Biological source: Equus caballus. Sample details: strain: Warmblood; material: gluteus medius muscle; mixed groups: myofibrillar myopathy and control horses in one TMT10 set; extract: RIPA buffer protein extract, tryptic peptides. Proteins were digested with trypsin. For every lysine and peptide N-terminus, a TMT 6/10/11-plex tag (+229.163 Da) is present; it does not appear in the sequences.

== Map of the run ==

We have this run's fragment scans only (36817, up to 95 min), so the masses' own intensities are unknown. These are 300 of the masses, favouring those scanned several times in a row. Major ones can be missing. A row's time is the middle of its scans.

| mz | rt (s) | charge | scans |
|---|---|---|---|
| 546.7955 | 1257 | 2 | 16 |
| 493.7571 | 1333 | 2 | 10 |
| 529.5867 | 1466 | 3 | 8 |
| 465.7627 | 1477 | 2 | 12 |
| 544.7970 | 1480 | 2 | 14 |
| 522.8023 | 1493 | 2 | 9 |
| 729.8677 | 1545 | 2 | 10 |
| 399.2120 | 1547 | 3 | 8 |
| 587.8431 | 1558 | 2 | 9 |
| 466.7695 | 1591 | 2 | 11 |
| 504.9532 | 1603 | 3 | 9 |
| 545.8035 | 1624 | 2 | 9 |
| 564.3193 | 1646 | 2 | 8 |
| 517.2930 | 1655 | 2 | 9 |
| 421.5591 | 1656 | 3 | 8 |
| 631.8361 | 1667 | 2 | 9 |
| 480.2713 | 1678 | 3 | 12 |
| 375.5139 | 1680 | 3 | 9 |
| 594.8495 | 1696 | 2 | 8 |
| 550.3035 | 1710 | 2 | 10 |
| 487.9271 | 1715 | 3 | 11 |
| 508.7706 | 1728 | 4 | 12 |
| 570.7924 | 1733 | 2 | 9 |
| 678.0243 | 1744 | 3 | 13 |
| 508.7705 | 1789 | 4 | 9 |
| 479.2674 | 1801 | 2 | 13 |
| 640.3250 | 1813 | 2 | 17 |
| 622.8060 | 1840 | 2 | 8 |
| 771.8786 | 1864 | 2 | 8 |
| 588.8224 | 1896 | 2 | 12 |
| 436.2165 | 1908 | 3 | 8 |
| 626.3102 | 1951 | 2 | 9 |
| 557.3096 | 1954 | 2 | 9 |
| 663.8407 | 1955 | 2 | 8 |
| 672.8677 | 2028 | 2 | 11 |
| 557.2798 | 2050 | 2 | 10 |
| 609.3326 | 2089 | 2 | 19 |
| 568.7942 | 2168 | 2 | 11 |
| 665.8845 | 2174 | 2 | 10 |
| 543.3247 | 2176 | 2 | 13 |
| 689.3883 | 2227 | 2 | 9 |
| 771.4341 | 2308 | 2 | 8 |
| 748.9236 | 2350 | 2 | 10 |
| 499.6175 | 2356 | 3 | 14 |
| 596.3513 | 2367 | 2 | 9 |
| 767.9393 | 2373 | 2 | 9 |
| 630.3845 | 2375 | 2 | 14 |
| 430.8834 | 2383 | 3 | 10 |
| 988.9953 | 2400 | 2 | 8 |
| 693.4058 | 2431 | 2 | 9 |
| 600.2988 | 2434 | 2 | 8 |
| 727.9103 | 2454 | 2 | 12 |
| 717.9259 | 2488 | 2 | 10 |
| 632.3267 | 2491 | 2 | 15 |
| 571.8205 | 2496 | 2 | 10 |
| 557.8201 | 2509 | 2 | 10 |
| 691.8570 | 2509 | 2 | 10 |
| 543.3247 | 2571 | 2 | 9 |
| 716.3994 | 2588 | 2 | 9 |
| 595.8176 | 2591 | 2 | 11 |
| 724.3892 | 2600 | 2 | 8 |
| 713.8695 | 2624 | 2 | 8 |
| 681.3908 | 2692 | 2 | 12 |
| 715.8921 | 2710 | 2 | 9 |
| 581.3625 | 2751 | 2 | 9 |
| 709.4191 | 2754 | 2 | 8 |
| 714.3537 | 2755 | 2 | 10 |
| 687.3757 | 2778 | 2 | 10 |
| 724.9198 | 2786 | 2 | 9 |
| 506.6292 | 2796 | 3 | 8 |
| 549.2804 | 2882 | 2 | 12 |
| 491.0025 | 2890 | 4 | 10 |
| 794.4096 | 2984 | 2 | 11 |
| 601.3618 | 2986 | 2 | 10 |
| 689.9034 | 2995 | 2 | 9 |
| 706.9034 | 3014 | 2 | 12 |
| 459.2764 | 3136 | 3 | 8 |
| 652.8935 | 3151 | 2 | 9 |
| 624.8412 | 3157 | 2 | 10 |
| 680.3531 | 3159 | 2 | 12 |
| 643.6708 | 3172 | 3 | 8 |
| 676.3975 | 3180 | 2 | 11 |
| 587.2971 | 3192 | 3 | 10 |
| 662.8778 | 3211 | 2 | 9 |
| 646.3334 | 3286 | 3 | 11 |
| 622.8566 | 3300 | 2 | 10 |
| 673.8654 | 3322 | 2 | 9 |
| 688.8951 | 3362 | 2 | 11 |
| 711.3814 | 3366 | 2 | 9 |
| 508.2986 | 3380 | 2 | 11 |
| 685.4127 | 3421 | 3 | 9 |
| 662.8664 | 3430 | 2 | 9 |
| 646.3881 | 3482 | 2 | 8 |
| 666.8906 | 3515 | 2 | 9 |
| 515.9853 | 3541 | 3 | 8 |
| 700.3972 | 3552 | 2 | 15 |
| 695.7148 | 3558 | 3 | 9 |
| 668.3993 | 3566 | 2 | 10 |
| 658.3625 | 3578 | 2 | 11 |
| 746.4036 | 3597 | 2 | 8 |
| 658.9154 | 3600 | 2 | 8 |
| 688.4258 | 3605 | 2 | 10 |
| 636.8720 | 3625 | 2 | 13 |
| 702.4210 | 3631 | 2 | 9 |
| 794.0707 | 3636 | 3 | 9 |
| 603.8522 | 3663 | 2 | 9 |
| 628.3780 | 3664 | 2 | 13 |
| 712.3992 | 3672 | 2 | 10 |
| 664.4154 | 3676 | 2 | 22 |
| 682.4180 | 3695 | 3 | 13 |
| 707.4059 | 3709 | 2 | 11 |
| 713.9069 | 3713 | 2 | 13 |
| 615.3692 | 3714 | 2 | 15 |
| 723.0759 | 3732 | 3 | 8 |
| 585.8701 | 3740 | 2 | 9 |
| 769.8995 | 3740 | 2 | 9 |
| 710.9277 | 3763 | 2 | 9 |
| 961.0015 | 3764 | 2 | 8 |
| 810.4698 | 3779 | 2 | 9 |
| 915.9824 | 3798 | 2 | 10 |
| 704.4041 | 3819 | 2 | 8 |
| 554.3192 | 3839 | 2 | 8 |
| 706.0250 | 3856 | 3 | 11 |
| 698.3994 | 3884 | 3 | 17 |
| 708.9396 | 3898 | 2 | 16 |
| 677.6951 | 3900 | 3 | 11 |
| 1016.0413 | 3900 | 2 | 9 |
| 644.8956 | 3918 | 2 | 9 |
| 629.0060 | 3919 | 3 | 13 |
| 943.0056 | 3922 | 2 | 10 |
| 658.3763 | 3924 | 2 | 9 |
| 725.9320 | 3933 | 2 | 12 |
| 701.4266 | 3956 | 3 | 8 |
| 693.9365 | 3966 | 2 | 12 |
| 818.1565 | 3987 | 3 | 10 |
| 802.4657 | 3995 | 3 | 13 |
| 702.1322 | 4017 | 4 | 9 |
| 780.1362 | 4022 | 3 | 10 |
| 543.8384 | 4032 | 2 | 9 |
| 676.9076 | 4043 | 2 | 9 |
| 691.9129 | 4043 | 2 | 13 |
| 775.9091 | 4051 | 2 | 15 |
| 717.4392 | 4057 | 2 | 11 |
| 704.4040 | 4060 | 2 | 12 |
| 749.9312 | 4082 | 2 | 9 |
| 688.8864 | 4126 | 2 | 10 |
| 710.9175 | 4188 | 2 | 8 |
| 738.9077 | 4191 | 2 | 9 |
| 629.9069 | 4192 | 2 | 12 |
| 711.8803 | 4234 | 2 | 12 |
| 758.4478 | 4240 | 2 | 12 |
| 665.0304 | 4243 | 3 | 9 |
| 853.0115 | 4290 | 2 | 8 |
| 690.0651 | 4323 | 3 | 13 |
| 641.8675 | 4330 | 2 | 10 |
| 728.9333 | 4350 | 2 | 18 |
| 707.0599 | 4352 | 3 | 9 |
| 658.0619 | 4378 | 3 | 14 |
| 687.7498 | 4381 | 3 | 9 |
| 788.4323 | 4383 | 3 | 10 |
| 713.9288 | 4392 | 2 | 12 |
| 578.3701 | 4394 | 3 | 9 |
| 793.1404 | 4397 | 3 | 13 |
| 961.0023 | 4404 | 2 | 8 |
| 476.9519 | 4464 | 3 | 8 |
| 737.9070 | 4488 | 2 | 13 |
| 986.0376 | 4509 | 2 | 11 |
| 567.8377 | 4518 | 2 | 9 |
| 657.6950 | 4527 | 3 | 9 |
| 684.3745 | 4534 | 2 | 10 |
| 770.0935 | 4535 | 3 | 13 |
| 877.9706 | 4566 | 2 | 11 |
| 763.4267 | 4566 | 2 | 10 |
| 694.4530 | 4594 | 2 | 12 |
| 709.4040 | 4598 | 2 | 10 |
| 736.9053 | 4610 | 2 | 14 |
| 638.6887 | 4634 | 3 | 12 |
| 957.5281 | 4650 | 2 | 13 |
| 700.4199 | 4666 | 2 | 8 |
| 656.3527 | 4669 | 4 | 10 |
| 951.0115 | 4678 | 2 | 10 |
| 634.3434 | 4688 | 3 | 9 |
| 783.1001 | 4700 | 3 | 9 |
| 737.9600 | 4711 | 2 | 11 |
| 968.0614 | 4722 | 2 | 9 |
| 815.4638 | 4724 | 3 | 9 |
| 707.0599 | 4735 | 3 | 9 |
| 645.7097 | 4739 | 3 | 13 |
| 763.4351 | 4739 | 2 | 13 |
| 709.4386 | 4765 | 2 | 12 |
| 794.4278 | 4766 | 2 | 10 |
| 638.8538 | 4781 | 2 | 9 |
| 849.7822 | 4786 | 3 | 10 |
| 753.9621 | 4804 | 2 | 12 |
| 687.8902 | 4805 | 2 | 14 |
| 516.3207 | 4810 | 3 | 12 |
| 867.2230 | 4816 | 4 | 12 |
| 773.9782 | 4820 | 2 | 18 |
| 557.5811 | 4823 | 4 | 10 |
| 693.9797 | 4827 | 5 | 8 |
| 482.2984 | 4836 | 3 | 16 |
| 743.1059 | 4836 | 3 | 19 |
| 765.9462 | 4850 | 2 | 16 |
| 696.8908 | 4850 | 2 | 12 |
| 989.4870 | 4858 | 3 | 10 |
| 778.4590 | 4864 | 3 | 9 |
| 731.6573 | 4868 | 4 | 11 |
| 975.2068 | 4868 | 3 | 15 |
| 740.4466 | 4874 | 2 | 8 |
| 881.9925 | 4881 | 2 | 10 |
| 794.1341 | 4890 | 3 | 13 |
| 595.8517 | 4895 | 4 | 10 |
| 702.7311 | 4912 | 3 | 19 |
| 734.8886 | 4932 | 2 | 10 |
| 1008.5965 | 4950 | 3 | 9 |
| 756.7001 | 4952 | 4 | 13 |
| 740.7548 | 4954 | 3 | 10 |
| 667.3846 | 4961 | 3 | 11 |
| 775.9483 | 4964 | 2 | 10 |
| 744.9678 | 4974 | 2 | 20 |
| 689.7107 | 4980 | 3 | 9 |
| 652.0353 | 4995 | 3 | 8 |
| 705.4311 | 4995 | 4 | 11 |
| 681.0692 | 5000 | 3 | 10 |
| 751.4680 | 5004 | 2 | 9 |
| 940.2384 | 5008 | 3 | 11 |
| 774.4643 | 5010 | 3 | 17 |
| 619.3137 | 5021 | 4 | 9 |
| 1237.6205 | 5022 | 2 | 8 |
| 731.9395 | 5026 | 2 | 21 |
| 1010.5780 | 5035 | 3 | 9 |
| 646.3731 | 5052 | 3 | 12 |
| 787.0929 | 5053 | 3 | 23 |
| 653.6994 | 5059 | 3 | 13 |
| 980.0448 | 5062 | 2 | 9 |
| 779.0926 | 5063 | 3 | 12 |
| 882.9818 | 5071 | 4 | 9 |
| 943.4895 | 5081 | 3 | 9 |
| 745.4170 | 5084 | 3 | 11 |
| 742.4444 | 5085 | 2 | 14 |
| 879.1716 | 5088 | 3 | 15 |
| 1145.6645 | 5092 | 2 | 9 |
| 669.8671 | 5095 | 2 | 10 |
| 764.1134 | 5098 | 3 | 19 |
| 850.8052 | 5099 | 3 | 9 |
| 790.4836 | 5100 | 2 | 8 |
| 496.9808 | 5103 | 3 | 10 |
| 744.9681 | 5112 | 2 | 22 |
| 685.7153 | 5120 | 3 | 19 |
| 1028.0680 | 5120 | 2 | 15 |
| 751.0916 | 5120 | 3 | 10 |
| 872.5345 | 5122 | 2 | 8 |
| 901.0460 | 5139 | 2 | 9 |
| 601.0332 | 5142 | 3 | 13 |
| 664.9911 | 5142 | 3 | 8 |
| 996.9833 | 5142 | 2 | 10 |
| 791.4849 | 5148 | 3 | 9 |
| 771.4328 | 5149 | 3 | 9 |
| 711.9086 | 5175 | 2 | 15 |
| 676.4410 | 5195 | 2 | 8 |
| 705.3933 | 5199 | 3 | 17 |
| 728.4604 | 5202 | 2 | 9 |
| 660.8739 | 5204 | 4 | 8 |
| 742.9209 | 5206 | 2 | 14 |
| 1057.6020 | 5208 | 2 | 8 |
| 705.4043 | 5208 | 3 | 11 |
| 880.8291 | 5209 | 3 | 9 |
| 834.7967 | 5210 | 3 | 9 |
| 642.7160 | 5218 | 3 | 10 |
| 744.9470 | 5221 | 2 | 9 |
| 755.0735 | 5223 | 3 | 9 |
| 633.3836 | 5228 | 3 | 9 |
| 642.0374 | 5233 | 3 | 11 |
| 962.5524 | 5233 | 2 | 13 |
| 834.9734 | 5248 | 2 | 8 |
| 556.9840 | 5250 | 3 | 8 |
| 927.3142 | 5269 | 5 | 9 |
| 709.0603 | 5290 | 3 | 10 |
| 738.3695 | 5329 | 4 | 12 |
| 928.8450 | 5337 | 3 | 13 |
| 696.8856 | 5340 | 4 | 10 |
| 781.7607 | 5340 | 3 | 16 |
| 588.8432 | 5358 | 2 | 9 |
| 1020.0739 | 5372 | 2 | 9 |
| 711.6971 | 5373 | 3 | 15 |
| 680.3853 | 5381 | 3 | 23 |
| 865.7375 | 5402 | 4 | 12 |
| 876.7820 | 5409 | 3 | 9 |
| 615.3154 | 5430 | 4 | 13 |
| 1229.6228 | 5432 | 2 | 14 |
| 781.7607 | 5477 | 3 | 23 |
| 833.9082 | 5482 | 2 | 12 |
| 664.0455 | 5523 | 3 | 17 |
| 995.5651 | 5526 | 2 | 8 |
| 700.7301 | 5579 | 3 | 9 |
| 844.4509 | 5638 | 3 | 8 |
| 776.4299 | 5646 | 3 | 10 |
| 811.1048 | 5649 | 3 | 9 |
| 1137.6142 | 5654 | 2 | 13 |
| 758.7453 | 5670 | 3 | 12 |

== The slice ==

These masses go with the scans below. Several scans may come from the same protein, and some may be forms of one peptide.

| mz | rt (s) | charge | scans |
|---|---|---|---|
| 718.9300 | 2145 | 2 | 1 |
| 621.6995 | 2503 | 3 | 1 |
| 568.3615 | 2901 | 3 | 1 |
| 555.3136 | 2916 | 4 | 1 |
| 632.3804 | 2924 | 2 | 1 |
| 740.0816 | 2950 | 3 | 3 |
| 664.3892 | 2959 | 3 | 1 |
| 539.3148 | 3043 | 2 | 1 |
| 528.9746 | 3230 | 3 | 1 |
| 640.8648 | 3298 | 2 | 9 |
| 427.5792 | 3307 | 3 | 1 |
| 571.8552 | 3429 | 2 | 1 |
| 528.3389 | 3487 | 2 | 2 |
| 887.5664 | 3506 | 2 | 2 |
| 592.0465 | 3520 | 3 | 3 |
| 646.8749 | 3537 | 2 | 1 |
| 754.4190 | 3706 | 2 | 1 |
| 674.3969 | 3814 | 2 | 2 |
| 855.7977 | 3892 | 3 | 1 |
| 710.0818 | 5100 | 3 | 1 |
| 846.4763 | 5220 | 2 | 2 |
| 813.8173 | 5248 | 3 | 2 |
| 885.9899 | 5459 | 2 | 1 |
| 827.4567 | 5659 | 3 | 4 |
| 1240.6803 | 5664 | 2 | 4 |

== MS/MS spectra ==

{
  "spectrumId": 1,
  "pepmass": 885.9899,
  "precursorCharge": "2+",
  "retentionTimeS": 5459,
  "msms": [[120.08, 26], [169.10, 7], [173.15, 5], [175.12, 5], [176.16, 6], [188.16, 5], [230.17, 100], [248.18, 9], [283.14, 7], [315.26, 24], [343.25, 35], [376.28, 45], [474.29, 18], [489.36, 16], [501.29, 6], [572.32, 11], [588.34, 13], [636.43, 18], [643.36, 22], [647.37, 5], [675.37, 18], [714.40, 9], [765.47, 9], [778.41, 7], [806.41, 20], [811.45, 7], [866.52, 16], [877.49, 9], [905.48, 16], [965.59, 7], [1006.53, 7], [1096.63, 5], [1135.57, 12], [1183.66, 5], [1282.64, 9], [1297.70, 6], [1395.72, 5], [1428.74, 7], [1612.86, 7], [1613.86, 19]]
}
Ion assignments:
ion	m/z
tag ion	230.17
y1	376.28
b1	343.25
imm. F	120.08
a1	315.26
b5	806.41
y3	636.43
b2	474.29
b4	675.37
b6	905.48
y2	489.36
y5	866.52
b3	588.34
b8	1135.57
b9	1282.64
y4	765.47
precursor-NH3++	877.49
y10	1428.74
b7	1006.53
a5	778.41
y6	965.59
y9	1297.70
a4	647.37
b10	1395.72
y7	1096.63
y8	1183.66
Matches:
1. LMNSMVTEFLK (99%)
From: RNA-binding protein 24 (CAP2, A0A5F5PW32)

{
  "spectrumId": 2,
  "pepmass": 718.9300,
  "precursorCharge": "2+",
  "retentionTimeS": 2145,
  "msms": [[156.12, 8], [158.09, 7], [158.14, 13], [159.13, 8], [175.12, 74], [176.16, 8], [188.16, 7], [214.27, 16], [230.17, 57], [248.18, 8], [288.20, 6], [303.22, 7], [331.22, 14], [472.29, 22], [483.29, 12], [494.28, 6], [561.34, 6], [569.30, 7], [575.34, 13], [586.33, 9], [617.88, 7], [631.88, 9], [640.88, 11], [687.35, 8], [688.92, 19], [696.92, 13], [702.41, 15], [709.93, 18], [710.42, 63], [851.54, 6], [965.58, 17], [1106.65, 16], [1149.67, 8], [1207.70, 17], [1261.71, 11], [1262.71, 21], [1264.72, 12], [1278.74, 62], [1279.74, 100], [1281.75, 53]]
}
Ion assignments:
ion	m/z
y1	175.12
precursor-NH3++	710.42
tag ion	230.17
y4	472.29
precursor-H2O++	709.93
b4	965.58
y7	1106.65
b1	331.22
b6++	575.34
b4++	483.29
y5	586.33
b7++	631.88
b6	1149.67
y1-NH3	158.09
a1	303.22
y5-NH3	569.30
y2	288.20
b3	851.54
b2	494.28
Matches:
1. TYKNPSLR (99%)
From: RNA-binding protein 24 (CAP2, A0A5F5PW32)

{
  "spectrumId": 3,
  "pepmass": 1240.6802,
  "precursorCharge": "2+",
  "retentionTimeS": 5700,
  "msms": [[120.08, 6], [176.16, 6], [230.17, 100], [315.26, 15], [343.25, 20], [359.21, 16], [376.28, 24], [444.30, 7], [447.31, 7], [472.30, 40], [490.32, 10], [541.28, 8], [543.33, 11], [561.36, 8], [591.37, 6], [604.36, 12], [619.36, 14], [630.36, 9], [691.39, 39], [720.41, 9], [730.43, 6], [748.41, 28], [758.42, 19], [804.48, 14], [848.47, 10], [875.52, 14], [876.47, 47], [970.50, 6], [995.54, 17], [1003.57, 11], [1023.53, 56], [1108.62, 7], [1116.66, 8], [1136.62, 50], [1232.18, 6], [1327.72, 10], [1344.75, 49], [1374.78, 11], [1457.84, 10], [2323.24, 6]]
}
Ion assignments:
ion	m/z
tag ion	230.17
b6	1023.53
b7	1136.62
y10	1344.75
b5	876.47
b2	472.30
y4	691.39
b4	748.41
y1	376.28
b1	343.25
a6	995.54
a1	315.26
y5	804.48
y6	875.52
b3	619.36
y3	604.36
y7	1003.57
y2	490.32
y10-NH3	1327.72
y11	1457.84
a5	848.47
y11-H2O++	720.41
int. PMLQA	541.28
y8	1116.66
a2	444.30
a7	1108.62
a3	591.37
imm. F	120.08
precursor-NH3++	1232.18
Matches:
1. IEFEQFLPMLQAISNNK (99%)
From: Myosin light chain 1/3, skeletal muscle isoform (MYL1, F7AX54)
Probably mixed in: ELASQPDVDGFLVGGASLKPEFVDIINAK (3+), giving y2 447.31, b3 543.33, y3 561.36, b4 630.36, b5 758.42, b7 970.50, y10 1374.78

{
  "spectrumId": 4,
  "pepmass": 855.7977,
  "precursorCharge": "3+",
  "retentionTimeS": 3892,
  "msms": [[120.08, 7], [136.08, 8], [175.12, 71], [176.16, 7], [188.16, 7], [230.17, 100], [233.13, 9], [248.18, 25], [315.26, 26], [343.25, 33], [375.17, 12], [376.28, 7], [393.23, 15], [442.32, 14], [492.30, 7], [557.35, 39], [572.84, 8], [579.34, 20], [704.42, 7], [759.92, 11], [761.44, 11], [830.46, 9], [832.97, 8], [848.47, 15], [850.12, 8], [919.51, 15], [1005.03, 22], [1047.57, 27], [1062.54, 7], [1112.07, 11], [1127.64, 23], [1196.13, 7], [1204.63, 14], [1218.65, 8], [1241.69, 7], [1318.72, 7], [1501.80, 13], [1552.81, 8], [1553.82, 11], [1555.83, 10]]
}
Ion assignments:
ion	m/z
tag ion	230.17
y1	175.12
b3	557.35
b1	343.25
b8	1047.57
a1	315.26
y18++	1005.03
y5	579.34
b7	919.51
b6	848.47
b2	442.32
int. PYN	375.17
y13++	759.92
y20++	1112.07
b5	761.44
b6-H2O	830.46
precursor-NH3+++	850.12
imm. Y	136.08
y10++	572.84
b20++	1196.13
y19++	1062.54
imm. F	120.08
y11-NH3	1241.69
b4	704.42
Matches:
1. IVDFGSAQPYNPQALRPLGHR (99%)
From: non-specific serine/threonine protein kinase (SPEG, A0A3Q2LQW8)

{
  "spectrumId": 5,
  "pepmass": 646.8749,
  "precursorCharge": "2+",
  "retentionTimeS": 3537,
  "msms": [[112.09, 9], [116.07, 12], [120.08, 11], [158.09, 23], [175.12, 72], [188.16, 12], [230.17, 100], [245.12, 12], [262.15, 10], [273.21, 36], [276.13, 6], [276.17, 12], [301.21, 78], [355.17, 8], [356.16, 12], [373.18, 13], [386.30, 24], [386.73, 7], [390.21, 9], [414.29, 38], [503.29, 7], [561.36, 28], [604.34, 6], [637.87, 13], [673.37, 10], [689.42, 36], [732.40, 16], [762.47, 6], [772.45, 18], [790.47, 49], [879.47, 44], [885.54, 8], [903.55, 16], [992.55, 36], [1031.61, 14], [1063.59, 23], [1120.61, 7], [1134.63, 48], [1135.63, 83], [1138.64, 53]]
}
Ion assignments:
ion	m/z
tag ion	230.17
b1	301.21
y1	175.12
b5	790.47
y7	879.47
b2	414.29
y8	992.55
b4	689.42
a1	273.21
b3	561.36
a2	386.30
y1-NH3	158.09
b5-H2O	772.45
y6	732.40
b6	903.55
b7	1031.61
precursor-H2O++	637.87
y3-NH3	373.18
y2-NH3	245.12
imm. F	120.08
y2	262.15
imm. R-NH3	112.09
y3	390.21
b6-H2O	885.54
y4	503.29
a5	762.47
y5	604.34
int. FQ	276.13
Matches:
1. AIFQTIQSR (99%)
From: Importin 7 (IPO7, A0A9L0S147)

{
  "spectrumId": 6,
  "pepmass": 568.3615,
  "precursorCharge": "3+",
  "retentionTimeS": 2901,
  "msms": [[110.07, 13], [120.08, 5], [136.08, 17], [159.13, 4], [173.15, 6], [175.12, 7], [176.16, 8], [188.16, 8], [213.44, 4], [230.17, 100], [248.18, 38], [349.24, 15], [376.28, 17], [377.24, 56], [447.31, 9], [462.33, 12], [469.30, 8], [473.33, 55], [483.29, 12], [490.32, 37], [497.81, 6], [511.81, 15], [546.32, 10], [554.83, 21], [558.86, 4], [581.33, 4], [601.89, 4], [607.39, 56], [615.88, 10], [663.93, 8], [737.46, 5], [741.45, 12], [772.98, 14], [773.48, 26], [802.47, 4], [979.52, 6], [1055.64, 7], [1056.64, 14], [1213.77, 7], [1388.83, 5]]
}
Ion assignments:
ion	m/z
tag ion	230.17
b1	377.24
y7++	607.39
y2	473.33
b2	490.32
y1	376.28
a1	349.24
a2	462.33
int. PSQAK	741.45
b7++	615.88
y8++	663.93
y7	1213.77
imm. F	120.08
b5	802.47
y6++	558.86
Matches:
1. FIPSQAKPK (99%)
From: non-specific serine/threonine protein kinase (SPEG, A0A3Q2LQW8)

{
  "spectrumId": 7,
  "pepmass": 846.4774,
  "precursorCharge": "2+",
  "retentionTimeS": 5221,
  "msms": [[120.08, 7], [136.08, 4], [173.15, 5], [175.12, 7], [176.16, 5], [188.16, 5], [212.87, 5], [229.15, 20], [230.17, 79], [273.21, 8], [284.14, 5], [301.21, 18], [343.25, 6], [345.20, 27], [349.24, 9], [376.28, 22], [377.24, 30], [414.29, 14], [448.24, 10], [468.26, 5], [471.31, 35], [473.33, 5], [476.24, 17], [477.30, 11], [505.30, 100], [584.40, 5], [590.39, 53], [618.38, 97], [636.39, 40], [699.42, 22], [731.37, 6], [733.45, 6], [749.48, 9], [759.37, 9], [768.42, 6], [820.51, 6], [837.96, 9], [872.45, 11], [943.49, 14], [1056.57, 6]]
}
Ion assignments:
ion	m/z
y3-H2O	618.38
tag ion	230.17
y3	636.39
b1	345.20
y1	376.28
b2	476.24
b6	943.49
b5	872.45
a2	448.24
b4	759.37
y4	749.48
a4	731.37
y5	820.51
b7	1056.57
int. PWLA	468.26
imm. Y	136.08
Matches:
1. DMPWLALPYK (99%)
From: Nucleoredoxin (NXN, A0A3Q2H033)

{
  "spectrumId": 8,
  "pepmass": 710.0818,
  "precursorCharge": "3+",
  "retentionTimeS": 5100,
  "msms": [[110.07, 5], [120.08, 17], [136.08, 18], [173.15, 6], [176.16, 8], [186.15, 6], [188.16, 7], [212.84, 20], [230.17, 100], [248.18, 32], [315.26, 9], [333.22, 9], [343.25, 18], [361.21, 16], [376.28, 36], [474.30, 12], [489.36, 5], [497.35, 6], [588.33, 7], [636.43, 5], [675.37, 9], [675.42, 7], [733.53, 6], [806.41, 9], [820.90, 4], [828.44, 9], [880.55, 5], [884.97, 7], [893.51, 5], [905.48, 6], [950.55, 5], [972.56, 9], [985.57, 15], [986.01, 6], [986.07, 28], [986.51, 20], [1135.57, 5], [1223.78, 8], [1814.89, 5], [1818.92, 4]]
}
Against scan 1, this peptide measures about 357.26 Da heavier. The peaks in common include scan 1's b1, b2, b3, b4, b5, b6, b8 and y1. Shifted by that mass: scan 1's y5 to 1223.78 (y6 here).
Ion assignments:
ion	m/z
tag ion	230.17
y1	376.28
b1	343.25
imm. F	120.08
b2	474.30
b4	675.37
a1	315.26
b5	806.41
y6	1223.78
b3	588.33
y4++	497.35
y2	733.53
b6	905.48
y11++	893.51
b8	1135.57
Matches:
1. LMNSMVTEFLKK (99%)
From: RNA-binding protein 24 (CAP2, A0A5F5PW32)

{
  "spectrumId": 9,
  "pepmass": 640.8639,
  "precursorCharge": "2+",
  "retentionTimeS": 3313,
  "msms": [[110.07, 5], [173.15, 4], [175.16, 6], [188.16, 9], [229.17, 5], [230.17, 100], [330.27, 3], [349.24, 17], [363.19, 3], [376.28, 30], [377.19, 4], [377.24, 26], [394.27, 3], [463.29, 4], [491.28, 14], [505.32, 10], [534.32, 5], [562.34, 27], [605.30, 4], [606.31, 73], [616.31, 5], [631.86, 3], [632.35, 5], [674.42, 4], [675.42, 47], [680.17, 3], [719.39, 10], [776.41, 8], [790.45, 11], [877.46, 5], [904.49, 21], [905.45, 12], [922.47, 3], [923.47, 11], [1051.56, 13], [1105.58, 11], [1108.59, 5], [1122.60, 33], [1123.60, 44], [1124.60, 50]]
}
Ion assignments:
ion	m/z
tag ion	230.17
b3	606.31
y4	675.42
y1	376.28
y3	562.34
b1	377.24
y6	904.49
a1	349.24
b2	491.28
b6	905.45
y5	790.45
b4	719.39
y2	505.32
b5	776.41
precursor-NH3++	632.35
a6	877.46
a2	463.29
precursor-H2O++	631.86
Matches:
1. FNDLGEK (99%)
From: Albumin (ALB, P35747)

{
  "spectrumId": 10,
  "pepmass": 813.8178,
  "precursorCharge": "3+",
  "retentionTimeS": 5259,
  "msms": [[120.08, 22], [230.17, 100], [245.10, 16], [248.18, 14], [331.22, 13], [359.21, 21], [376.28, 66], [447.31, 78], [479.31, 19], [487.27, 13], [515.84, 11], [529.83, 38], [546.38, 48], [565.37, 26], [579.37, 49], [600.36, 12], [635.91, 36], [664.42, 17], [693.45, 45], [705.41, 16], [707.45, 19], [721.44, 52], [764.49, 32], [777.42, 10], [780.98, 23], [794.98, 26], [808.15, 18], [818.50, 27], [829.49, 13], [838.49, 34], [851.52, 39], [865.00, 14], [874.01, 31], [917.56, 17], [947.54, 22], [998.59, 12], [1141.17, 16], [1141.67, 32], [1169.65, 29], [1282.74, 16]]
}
Ion assignments:
ion	m/z
tag ion	230.17
y2	447.31
y1	376.28
b9++	721.44
b6++	579.37
y3	546.38
y4	693.45
y6	851.52
b5++	529.83
b7++	635.91
b11++	838.49
y5	764.49
b12++	874.01
y9	1169.65
b10++	794.98
imm. F	120.08
b13++	947.54
b1	359.21
b4++	479.31
precursor-NH3+++	808.15
b8++	664.42
y10	1282.74
b12-H2O++	865.00
b2	487.27
a1	331.22
b11-H2O++	829.49
y7	998.59
b3	600.36
Matches:
1. EQLKTVLGNFSAFVAK (99%)
From: Albumin (ALB, P35747)

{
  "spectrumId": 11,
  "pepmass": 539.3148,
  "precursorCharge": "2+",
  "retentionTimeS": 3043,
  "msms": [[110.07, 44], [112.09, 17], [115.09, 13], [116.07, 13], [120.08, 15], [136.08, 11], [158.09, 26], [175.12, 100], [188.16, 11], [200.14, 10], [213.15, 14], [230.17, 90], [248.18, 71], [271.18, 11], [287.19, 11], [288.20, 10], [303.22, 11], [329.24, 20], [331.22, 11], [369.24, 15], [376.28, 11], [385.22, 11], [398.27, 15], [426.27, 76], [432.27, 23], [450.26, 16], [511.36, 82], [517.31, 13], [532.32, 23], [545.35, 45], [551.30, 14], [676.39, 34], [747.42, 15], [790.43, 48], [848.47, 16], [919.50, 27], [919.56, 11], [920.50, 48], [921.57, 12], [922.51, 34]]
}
Ion assignments:
ion	m/z
y1	175.12
tag ion	230.17
b5	790.43
b3	545.35
b4	676.39
y1-NH3	158.09
b2	432.27
imm. R-NH3	112.09
y6	747.42
b1	331.22
y2-NH3	271.18
a1	303.22
y3-NH3	385.22
y2	288.20
Matches:
1. TTLMNIR (99%)
From: non-specific serine/threonine protein kinase (SPEG, A0A3Q2LQW8)

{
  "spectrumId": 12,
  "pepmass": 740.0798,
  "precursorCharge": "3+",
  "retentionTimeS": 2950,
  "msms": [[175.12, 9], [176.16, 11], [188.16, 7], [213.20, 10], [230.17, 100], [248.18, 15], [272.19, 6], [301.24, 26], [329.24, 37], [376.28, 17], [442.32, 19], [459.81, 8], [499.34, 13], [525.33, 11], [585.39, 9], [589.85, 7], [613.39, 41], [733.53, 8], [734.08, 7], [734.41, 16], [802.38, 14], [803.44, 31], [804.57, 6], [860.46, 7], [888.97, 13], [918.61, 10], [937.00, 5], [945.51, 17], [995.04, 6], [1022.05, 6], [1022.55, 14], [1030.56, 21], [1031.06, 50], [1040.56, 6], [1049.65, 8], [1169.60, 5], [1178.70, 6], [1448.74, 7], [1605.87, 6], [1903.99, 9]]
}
Ion assignments:
ion	m/z
tag ion	230.17
b4	613.39
b1	329.24
y10++	803.44
a1	301.24
b2	442.32
y1	376.28
y13++	945.51
precursor-NH3+++	734.41
b8-H2O	1022.55
b3	499.34
y12++	888.97
y5++	525.33
y4	918.61
a4	585.39
y5	1049.65
y4++	459.81
y2	733.53
precursor-H2O+++	734.08
y6++	589.85
y11++	860.46
y6	1178.70
y10	1605.87
b8	1040.56
y3	804.57
b9	1169.60
y13-NH3++	937.00
Matches:
1. VLGNPSNEEMNAKK (99%)
From: Myosin light chain 1/3, skeletal muscle isoform (MYL1, F7AX54)

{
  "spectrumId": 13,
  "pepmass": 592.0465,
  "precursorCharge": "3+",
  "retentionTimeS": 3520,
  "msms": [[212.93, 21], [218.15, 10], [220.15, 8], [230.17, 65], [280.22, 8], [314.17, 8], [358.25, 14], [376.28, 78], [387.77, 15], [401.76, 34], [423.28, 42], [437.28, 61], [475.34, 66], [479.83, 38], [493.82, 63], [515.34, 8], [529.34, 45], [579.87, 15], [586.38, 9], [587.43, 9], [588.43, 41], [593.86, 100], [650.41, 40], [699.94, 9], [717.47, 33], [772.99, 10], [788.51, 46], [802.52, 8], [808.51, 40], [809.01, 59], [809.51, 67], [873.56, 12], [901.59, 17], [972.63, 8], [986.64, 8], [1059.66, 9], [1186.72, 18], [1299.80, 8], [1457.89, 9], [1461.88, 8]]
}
Ion assignments:
ion	m/z
b7++	593.86
y1	376.28
y2	475.34
tag ion	230.17
b5++	493.82
b4++	437.28
y5	788.51
b6++	529.34
y3	588.43
b8++	650.41
b3++	401.76
y4	717.47
b7	1186.72
y6	901.59
b2++	358.25
b4	873.56
precursor-NH3+++	586.38
b9++	699.94
y8	1059.66
b1	587.43
b8	1299.80
y7	972.63
int. LAE	314.17
b3	802.52
b5	986.64
Matches:
1. KQSALAELVK (99%)
From: Albumin (ALB, P35747)

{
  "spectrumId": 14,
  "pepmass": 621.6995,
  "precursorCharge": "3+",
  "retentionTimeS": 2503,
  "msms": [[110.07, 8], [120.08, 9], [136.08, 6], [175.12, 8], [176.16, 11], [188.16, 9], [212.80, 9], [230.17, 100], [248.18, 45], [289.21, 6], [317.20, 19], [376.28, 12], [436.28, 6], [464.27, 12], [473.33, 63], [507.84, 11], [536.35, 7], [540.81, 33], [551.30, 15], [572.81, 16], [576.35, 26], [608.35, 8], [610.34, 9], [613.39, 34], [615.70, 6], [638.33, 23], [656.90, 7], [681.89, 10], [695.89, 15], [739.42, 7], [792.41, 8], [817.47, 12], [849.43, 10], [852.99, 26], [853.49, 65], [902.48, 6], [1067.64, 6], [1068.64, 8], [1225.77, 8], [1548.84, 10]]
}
Ion assignments:
ion	m/z
tag ion	230.17
y2	473.33
y8++	613.39
b4	638.33
b1	317.20
b3	551.30
b10++	695.89
b2	464.27
y1	376.28
y5++	507.84
b7	849.43
imm. F	120.08
a4	610.34
b6	792.41
y8	1225.77
y6++	536.35
y9++	656.90
a1	289.21
precursor-H2O+++	615.70
a2	436.28
Matches:
1. SFSSPGGPSKPK (99%)
From: ASPSCR1 tether for SLC2A4, UBX domain containing (ASPSCR1, A0A3Q2GTS7)

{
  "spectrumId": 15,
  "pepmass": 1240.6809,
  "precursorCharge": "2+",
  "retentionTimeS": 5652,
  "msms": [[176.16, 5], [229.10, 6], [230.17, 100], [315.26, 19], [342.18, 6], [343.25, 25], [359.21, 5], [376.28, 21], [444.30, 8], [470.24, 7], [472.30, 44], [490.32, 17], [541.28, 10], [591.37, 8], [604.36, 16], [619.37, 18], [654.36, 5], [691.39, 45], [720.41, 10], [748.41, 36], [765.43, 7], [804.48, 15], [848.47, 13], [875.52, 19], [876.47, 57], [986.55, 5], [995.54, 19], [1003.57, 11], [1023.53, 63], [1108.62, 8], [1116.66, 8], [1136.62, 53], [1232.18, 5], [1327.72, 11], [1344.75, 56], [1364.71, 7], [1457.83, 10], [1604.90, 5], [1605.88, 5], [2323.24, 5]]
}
The same precursor as scan 3. Shared peaks include scan 3's y3, y4, y5, y6, y7, y8, y10 and y11.
Ion assignments:
ion	m/z
tag ion	230.17
b6	1023.53
b5	876.47
y10	1344.75
b7	1136.62
y4	691.39
b2	472.30
b4	748.41
b1	343.25
y1	376.28
a1	315.26
y6	875.52
a6	995.54
b3	619.37
y2	490.32
y3	604.36
y5	804.48
a5	848.47
y10-NH3	1327.72
y7	1003.57
y11	1457.83
y11-H2O++	720.41
int. PMLQA	541.28
y8	1116.66
a7	1108.62
a2	444.30
a3	591.37
int. PMLQ	470.24
b9	1364.71
int. PM	229.10
int. LPM	342.18
precursor-NH3++	1232.18
int. PMLQAI	654.36
y7-NH3	986.55
y12	1604.90
Matches:
1. IEFEQFLPMLQAISNNK (99%)
From: Myosin light chain 1/3, skeletal muscle isoform (MYL1, F7AX54)

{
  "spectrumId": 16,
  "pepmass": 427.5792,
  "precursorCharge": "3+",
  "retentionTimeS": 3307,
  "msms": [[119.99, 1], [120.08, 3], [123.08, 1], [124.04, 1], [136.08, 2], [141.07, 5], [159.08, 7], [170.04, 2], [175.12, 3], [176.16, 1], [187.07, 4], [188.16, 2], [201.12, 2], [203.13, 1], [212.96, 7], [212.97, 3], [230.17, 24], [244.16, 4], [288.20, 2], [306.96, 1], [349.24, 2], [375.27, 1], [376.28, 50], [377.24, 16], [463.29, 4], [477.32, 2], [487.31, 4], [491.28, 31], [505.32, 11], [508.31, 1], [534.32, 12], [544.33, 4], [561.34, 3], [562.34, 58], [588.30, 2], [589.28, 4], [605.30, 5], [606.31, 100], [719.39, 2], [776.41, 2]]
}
The same neutral mass as scan 9, at another charge and at about the same time. The peaks in common include that scan's b1, b2, b3, b4, b5, y1, y2 and y3.
Ion assignments:
ion	m/z
b3	606.31
y3	562.34
y1	376.28
b2	491.28
tag ion	230.17
b1	377.24
y2	505.32
int. GE-CO	159.08
a2	463.29
y2-H2O++	244.16
y2-H2O	487.31
b3-NH3	589.28
int. GE	187.07
y3-H2O	544.33
imm. F	120.08
a1	349.24
b4	719.39
b5	776.41
b3-H2O	588.30
Matches:
1. FNDLGEK (99%)
From: Albumin (ALB, P35747)

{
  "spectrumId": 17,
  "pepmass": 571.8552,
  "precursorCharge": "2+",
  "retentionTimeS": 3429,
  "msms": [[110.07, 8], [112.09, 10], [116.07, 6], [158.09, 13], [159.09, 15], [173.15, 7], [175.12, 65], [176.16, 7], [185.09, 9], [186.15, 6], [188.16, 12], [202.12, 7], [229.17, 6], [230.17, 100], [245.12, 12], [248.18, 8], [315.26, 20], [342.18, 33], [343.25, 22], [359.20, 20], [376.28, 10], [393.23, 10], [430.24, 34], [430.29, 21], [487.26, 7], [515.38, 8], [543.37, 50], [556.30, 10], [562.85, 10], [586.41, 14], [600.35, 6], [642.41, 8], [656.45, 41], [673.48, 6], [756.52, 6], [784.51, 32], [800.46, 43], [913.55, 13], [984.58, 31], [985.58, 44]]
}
Ion assignments:
ion	m/z
tag ion	230.17
y1	175.12
b3	543.37
y7	800.46
b4	656.45
y3-NH3	342.18
b5	784.51
b1	343.25
b2	430.29
a1	315.26
y3	359.20
y1-NH3	158.09
y2-NH3	245.12
imm. R-NH3	112.09
precursor-H2O++	562.85
int. PS	185.09
a3	515.38
y4	487.26
y5	600.35
a5	756.52
Matches:
1. LSLIQPSR (99%)
From: Phosphoserine phosphatase (PSPH, A0A9L0RMD7)

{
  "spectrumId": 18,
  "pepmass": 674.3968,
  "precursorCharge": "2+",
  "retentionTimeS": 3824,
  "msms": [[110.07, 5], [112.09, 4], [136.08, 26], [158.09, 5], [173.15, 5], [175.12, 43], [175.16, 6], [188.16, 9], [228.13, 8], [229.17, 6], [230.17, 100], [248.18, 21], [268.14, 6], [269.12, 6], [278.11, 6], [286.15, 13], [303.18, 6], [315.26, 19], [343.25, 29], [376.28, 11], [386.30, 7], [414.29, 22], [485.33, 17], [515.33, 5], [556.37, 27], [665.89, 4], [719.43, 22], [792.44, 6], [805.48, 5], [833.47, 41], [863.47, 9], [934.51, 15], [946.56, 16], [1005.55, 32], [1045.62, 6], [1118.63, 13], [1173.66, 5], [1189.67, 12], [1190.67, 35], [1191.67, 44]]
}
Ion assignments:
ion	m/z
tag ion	230.17
y1	175.12
b6	833.47
y9	1005.55
b1	343.25
b4	556.37
imm. Y	136.08
b5	719.43
b2	414.29
a1	315.26
b3	485.33
b7	946.56
y8	934.51
y2-NH3	286.15
y7	863.47
int. NL	228.13
a2	386.30
int. YN	278.11
b8	1045.62
y6	792.44
y2	303.18
y1-NH3	158.09
y4	515.33
a6	805.48
imm. R-NH3	112.09
precursor-NH3++	665.89
Matches:
1. LAAAYNLVQR (99%)
From: ATP-dependent 6-phosphofructokinase (PFKL, A0A9L0S0F5)

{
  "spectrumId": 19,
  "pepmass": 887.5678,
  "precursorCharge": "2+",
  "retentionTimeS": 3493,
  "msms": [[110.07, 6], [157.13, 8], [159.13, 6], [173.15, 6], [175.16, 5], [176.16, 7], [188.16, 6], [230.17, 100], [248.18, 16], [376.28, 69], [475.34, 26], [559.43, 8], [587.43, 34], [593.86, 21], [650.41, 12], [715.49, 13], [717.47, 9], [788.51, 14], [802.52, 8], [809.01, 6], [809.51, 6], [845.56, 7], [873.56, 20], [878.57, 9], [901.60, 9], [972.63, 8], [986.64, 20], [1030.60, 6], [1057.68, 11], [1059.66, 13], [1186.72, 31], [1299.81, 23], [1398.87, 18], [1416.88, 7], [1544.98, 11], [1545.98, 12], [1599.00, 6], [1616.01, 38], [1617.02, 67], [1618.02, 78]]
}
Same neutral mass as scan 13, at another charge and at about the same time. Shared peaks include scan 13's b8++, y1, y2, y4, y5, y6, y7 and y8.
Ion assignments:
ion	m/z
tag ion	230.17
y1	376.28
b1	587.43
b7	1186.72
y2	475.34
b8	1299.81
b7++	593.86
b5	986.64
b4	873.56
b9	1398.87
y5	788.51
y8	1059.66
b2	715.49
b8++	650.41
b6	1057.68
precursor-H2O++	878.57
y6	901.60
y4	717.47
a1	559.43
b3	802.52
y7	972.63
a4	845.56
Matches:
1. KQSALAELVK (99%)
From: Albumin (ALB, P35747)

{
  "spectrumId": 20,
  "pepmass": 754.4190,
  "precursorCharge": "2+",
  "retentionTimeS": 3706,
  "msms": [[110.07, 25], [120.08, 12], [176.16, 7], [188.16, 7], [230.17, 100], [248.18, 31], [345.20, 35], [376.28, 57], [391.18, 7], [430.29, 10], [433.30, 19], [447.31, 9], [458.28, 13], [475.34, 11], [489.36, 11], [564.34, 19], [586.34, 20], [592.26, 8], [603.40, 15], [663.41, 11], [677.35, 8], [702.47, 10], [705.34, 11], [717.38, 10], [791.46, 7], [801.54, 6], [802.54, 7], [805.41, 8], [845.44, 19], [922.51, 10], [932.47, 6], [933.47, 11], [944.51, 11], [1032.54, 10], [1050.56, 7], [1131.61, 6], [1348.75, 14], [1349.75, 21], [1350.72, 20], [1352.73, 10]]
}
Ion assignments:
ion	m/z
tag ion	230.17
y1	376.28
b1	345.20
b3	586.34
y2	433.30
y3	564.34
b5	845.44
b2	458.28
y4	663.41
b6	944.51
b4	717.38
a2	430.29
y6	922.51
y5	791.46
y7	1050.56
Matches:
1. DIQMQVMGK (99%)
From: RNA-binding protein 24 (CAP2, A0A5F5PW32)

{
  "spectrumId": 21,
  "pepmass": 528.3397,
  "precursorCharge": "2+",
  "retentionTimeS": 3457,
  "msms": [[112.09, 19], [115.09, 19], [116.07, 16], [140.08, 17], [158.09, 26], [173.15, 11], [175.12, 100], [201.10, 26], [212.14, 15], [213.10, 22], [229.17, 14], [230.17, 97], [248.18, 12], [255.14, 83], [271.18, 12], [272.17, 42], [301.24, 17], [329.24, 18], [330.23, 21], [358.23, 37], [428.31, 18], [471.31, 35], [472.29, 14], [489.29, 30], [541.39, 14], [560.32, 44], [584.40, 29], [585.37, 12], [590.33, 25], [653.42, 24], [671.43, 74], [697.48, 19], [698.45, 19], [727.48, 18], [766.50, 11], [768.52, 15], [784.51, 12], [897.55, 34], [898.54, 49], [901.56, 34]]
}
Ion assignments:
ion	m/z
y1	175.12
tag ion	230.17
y2-NH3	255.14
b4	671.43
y2	272.17
b1	358.23
b2	471.31
b3	584.40
y1-NH3	158.09
b4-H2O	653.42
a1	330.23
y6	698.45
imm. R-NH3	112.09
y4	472.29
y5	585.37
b5	784.51
b5-H2O	766.50
Matches:
1. QLLSIPR (99%)
From: non-specific serine/threonine protein kinase (SPEG, A0A3Q2LQW8)

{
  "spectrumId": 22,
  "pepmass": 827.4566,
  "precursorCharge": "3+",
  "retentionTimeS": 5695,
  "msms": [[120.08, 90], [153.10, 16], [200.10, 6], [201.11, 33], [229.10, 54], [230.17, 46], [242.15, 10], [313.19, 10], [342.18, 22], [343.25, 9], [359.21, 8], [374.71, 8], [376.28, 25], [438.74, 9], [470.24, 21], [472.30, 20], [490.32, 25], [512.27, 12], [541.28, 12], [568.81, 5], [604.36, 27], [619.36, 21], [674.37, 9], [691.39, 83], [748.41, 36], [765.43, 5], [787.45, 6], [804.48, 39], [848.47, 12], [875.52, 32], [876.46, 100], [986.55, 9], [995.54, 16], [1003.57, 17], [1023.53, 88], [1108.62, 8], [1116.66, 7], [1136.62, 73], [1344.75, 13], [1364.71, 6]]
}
Same neutral mass as scan 15, in a different charge state. The peaks in common include scan 15's y2, y3, y4, y5, y6, y7, y8 and y10.
Ion assignments:
ion	m/z
b5	876.46
imm. F	120.08
b6	1023.53
y4	691.39
b7	1136.62
int. PM	229.10
tag ion	230.17
y5	804.48
b4	748.41
int. PM-CO	201.11
y6	875.52
y3	604.36
y2	490.32
y1	376.28
int. LPM	342.18
int. PMLQ	470.24
b3	619.36
b2	472.30
y7	1003.57
a6	995.54
y10	1344.75
int. PMLQA	541.28
a5	848.47
int. LQ	242.15
int. LQA	313.19
b1	343.25
y7-NH3	986.55
y4-NH3	674.37
a7	1108.62
y8	1116.66
y5-NH3	787.45
int. QA	200.10
b9	1364.71
Matches:
1. IEFEQFLPMLQAISNNK (99%)
From: Myosin light chain 1/3, skeletal muscle isoform (MYL1, F7AX54)

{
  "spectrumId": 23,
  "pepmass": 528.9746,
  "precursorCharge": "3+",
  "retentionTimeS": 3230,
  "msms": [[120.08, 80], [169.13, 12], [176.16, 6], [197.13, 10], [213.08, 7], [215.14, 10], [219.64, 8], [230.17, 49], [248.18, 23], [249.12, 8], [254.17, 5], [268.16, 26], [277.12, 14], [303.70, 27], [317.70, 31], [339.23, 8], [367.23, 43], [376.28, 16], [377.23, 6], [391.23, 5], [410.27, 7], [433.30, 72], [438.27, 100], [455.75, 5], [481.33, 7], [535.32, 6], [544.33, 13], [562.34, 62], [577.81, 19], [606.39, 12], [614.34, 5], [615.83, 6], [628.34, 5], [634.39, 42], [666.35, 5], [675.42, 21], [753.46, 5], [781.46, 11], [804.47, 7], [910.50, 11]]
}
Ion assignments:
ion	m/z
b2	438.27
imm. F	120.08
y2	433.30
y3	562.34
tag ion	230.17
b1	367.23
b4	634.39
b4++	317.70
b3++	268.16
y4	675.42
y1	376.28
int. FE	277.12
y3-H2O	544.33
a4	606.39
int. PV-CO	169.13
b5	781.46
b6	910.50
int. PV	197.13
b2++	219.64
int. FE-CO	249.12
a1	339.23
y5	804.47
a2	410.27
b3	535.32
b6++	455.75
b5++	391.23
a5	753.46
Matches:
1. HAPVFELEGK (99%)
From: RNA-binding protein 24 (CAP2, A0A5F5PW32)

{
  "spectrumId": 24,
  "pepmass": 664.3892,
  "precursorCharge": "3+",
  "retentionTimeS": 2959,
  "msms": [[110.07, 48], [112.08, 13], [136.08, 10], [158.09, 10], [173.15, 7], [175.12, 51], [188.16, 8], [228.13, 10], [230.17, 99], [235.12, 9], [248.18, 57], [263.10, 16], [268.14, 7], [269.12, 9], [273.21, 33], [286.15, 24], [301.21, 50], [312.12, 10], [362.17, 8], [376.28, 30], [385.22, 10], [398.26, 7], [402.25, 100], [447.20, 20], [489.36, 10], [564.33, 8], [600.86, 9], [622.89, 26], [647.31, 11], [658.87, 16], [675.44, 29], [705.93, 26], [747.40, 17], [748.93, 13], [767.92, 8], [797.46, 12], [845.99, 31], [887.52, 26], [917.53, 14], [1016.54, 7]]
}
Ion assignments:
ion	m/z
tag ion	230.17
b1	301.21
imm. H	110.07
a1	273.21
y10++	845.99
y1	376.28
y3	675.44
y5	887.52
y6++	622.89
int. PPHD	447.20
b5	747.40
b8++	658.87
y8++	748.93
y9++	797.46
y2	489.36
y10+++	564.33
b2	398.26
Matches:
1. APPHDKPDWLK (99%)
From: NADH dehydrogenase [ubiquinone] 1 subunit C1, mitochondrial (NDUFC1, A0A9L0SY58)

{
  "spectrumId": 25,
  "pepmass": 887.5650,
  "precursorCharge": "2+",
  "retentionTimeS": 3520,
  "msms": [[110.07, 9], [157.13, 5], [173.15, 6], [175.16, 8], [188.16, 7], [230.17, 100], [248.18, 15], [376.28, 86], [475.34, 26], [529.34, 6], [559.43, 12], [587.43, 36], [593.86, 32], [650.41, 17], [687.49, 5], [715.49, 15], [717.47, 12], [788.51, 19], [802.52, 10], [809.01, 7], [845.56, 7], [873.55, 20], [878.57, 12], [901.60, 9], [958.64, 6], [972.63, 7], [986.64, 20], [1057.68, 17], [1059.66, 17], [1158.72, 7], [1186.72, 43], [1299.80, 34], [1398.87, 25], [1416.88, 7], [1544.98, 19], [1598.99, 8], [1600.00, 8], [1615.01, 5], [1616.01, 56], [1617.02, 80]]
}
Same neutral mass as scan 13, at another charge and at about the same time. Shared peaks include scan 13's b8++, y1, y2, y4, y5, y6, y7 and y8.
Ion assignments:
ion	m/z
tag ion	230.17
y1	376.28
b7	1186.72
b1	587.43
b8	1299.80
b7++	593.86
y2	475.34
b9	1398.87
b5	986.64
b4	873.55
y5	788.51
y8	1059.66
b8++	650.41
b6	1057.68
b2	715.49
a1	559.43
precursor-H2O++	878.57
y4	717.47
b3	802.52
y6	901.60
y7	972.63
a4	845.56
a7	1158.72
b6++	529.34
a5	958.64
a2	687.49
Matches:
1. KQSALAELVK (99%)
From: Albumin (ALB, P35747)

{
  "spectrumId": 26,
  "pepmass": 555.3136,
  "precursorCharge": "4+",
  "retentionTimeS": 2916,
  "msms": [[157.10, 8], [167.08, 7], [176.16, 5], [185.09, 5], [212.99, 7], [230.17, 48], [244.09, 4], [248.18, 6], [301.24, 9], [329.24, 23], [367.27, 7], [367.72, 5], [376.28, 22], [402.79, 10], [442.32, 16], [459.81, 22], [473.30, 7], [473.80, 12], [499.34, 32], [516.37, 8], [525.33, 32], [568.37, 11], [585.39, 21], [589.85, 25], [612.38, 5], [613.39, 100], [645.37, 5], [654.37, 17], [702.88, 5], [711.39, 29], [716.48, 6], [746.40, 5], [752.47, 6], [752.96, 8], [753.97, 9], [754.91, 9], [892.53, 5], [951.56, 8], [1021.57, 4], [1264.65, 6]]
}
The same neutral mass as scan 12, at another charge. Shared peaks include scan 12's b1, b2, b3, b4, y1, y4++, y5++ and y6++.
Ion assignments:
ion	m/z
b4	613.39
tag ion	230.17
y5++	525.33
b3	499.34
y8++	711.39
y6++	589.85
b1	329.24
y1	376.28
y4++	459.81
a4	585.39
y7++	654.37
b2	442.32
y3++	402.79
a1	301.24
y9++	754.91
int. PS-CO	157.10
int. PS-H2O	167.08
y2++	367.27
y9-NH3++	746.40
y8-NH3++	702.88
y7-H2O++	645.37
int. PS	185.09
int. NE	244.09
Matches:
1. VLGNPSNEEMNAKK (99%)
From: Myosin light chain 1/3, skeletal muscle isoform (MYL1, F7AX54)

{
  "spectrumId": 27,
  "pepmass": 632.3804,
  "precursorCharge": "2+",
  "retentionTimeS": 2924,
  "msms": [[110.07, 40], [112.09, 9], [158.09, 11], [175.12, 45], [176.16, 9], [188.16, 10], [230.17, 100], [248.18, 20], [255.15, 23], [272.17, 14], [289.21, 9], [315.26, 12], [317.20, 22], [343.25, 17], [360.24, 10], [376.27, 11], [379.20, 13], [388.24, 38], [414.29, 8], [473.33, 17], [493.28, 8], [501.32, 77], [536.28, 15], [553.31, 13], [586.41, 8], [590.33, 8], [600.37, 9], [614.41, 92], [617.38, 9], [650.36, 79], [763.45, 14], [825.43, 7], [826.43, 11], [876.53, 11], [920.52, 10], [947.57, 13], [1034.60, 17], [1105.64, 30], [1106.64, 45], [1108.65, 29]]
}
Ion assignments:
ion	m/z
tag ion	230.17
b4	614.41
y6	650.36
b3	501.32
y1	175.12
b2	388.24
y2-NH3	255.15
b1	317.20
a3	473.33
y5-NH3	536.28
y2	272.17
y7	763.45
y5	553.31
y9	947.57
int. PPPS	379.20
y1-NH3	158.09
y8	876.53
a2	360.24
a1	289.21
imm. R-NH3	112.09
a4	586.41
Matches:
1. SALLPPPSPR (99%)
From: non-specific serine/threonine protein kinase (SPEG, A0A3Q2LQW8)

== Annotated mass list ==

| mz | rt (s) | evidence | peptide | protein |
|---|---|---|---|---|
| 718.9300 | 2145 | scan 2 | TYKNPSLR | CAP2 |
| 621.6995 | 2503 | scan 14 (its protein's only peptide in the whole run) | SFSSPGGPSKPK | ASPSCR1 (rests on one peptide) |
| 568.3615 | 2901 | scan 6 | FIPSQAKPK | SPEG |
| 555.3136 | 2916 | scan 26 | VLGNPSNEEMNAKK | MYL1 |
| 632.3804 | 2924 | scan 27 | SALLPPPSPR | SPEG |
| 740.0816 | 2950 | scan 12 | VLGNPSNEEMNAKK | MYL1 |
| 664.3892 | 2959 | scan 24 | APPHDKPDWLK | NDUFC1 |
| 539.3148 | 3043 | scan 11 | TTLMNIR | SPEG |
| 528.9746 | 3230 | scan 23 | HAPVFELEGK | CAP2 |
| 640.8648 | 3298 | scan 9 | FNDLGEK | ALB |
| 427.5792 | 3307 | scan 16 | FNDLGEK | ALB |
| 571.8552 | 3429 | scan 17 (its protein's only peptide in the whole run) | LSLIQPSR | PSPH (rests on one peptide) |
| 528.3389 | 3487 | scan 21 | QLLSIPR | SPEG |
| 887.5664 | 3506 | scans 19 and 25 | KQSALAELVK | ALB |
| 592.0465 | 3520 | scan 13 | KQSALAELVK | ALB |
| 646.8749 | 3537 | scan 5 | AIFQTIQSR | IPO7 |
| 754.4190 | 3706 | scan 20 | DIQMQVMGK | CAP2 |
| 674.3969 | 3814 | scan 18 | LAAAYNLVQR | PFKL |
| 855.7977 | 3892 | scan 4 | IVDFGSAQPYNPQALRPLGHR | SPEG |
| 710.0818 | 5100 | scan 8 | LMNSMVTEFLKK | CAP2 |
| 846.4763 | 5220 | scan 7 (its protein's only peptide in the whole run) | DMPWLALPYK | NXN (rests on one peptide) |
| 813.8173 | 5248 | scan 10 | EQLKTVLGNFSAFVAK | ALB |
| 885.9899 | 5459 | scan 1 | LMNSMVTEFLK | CAP2 |
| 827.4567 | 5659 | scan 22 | IEFEQFLPMLQAISNNK | MYL1 |
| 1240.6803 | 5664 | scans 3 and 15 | IEFEQFLPMLQAISNNK | MYL1 |

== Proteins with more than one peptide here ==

- Scans 1, 2, 8, 20 and 23: 5 peptides of RNA-binding protein 24 (CAP2, A0A5F5PW32). These scans cover residues 168-179, 402-409, 437-446 and 515-523 of its 593 residues.
- Scans 3, 12, 15, 22 and 26: 2 peptides of Myosin light chain 1/3, skeletal muscle isoform (MYL1, F7AX54). These scans cover residues 94-124 of its 194 residues.
- Scans 4, 6, 11, 21 and 27: 5 peptides of non-specific serine/threonine protein kinase (SPEG, A0A3Q2LQW8). These scans cover residues 303-312, 1624-1632, 1797-1803, 2632-2638 and 3089-3109 of its 3255 residues.
- Scans 9, 10, 13, 16, 19 and 25: 3 peptides of Albumin (ALB, P35747). These scans cover residues 35-41, 548-557 and 565-580 of its 607 residues.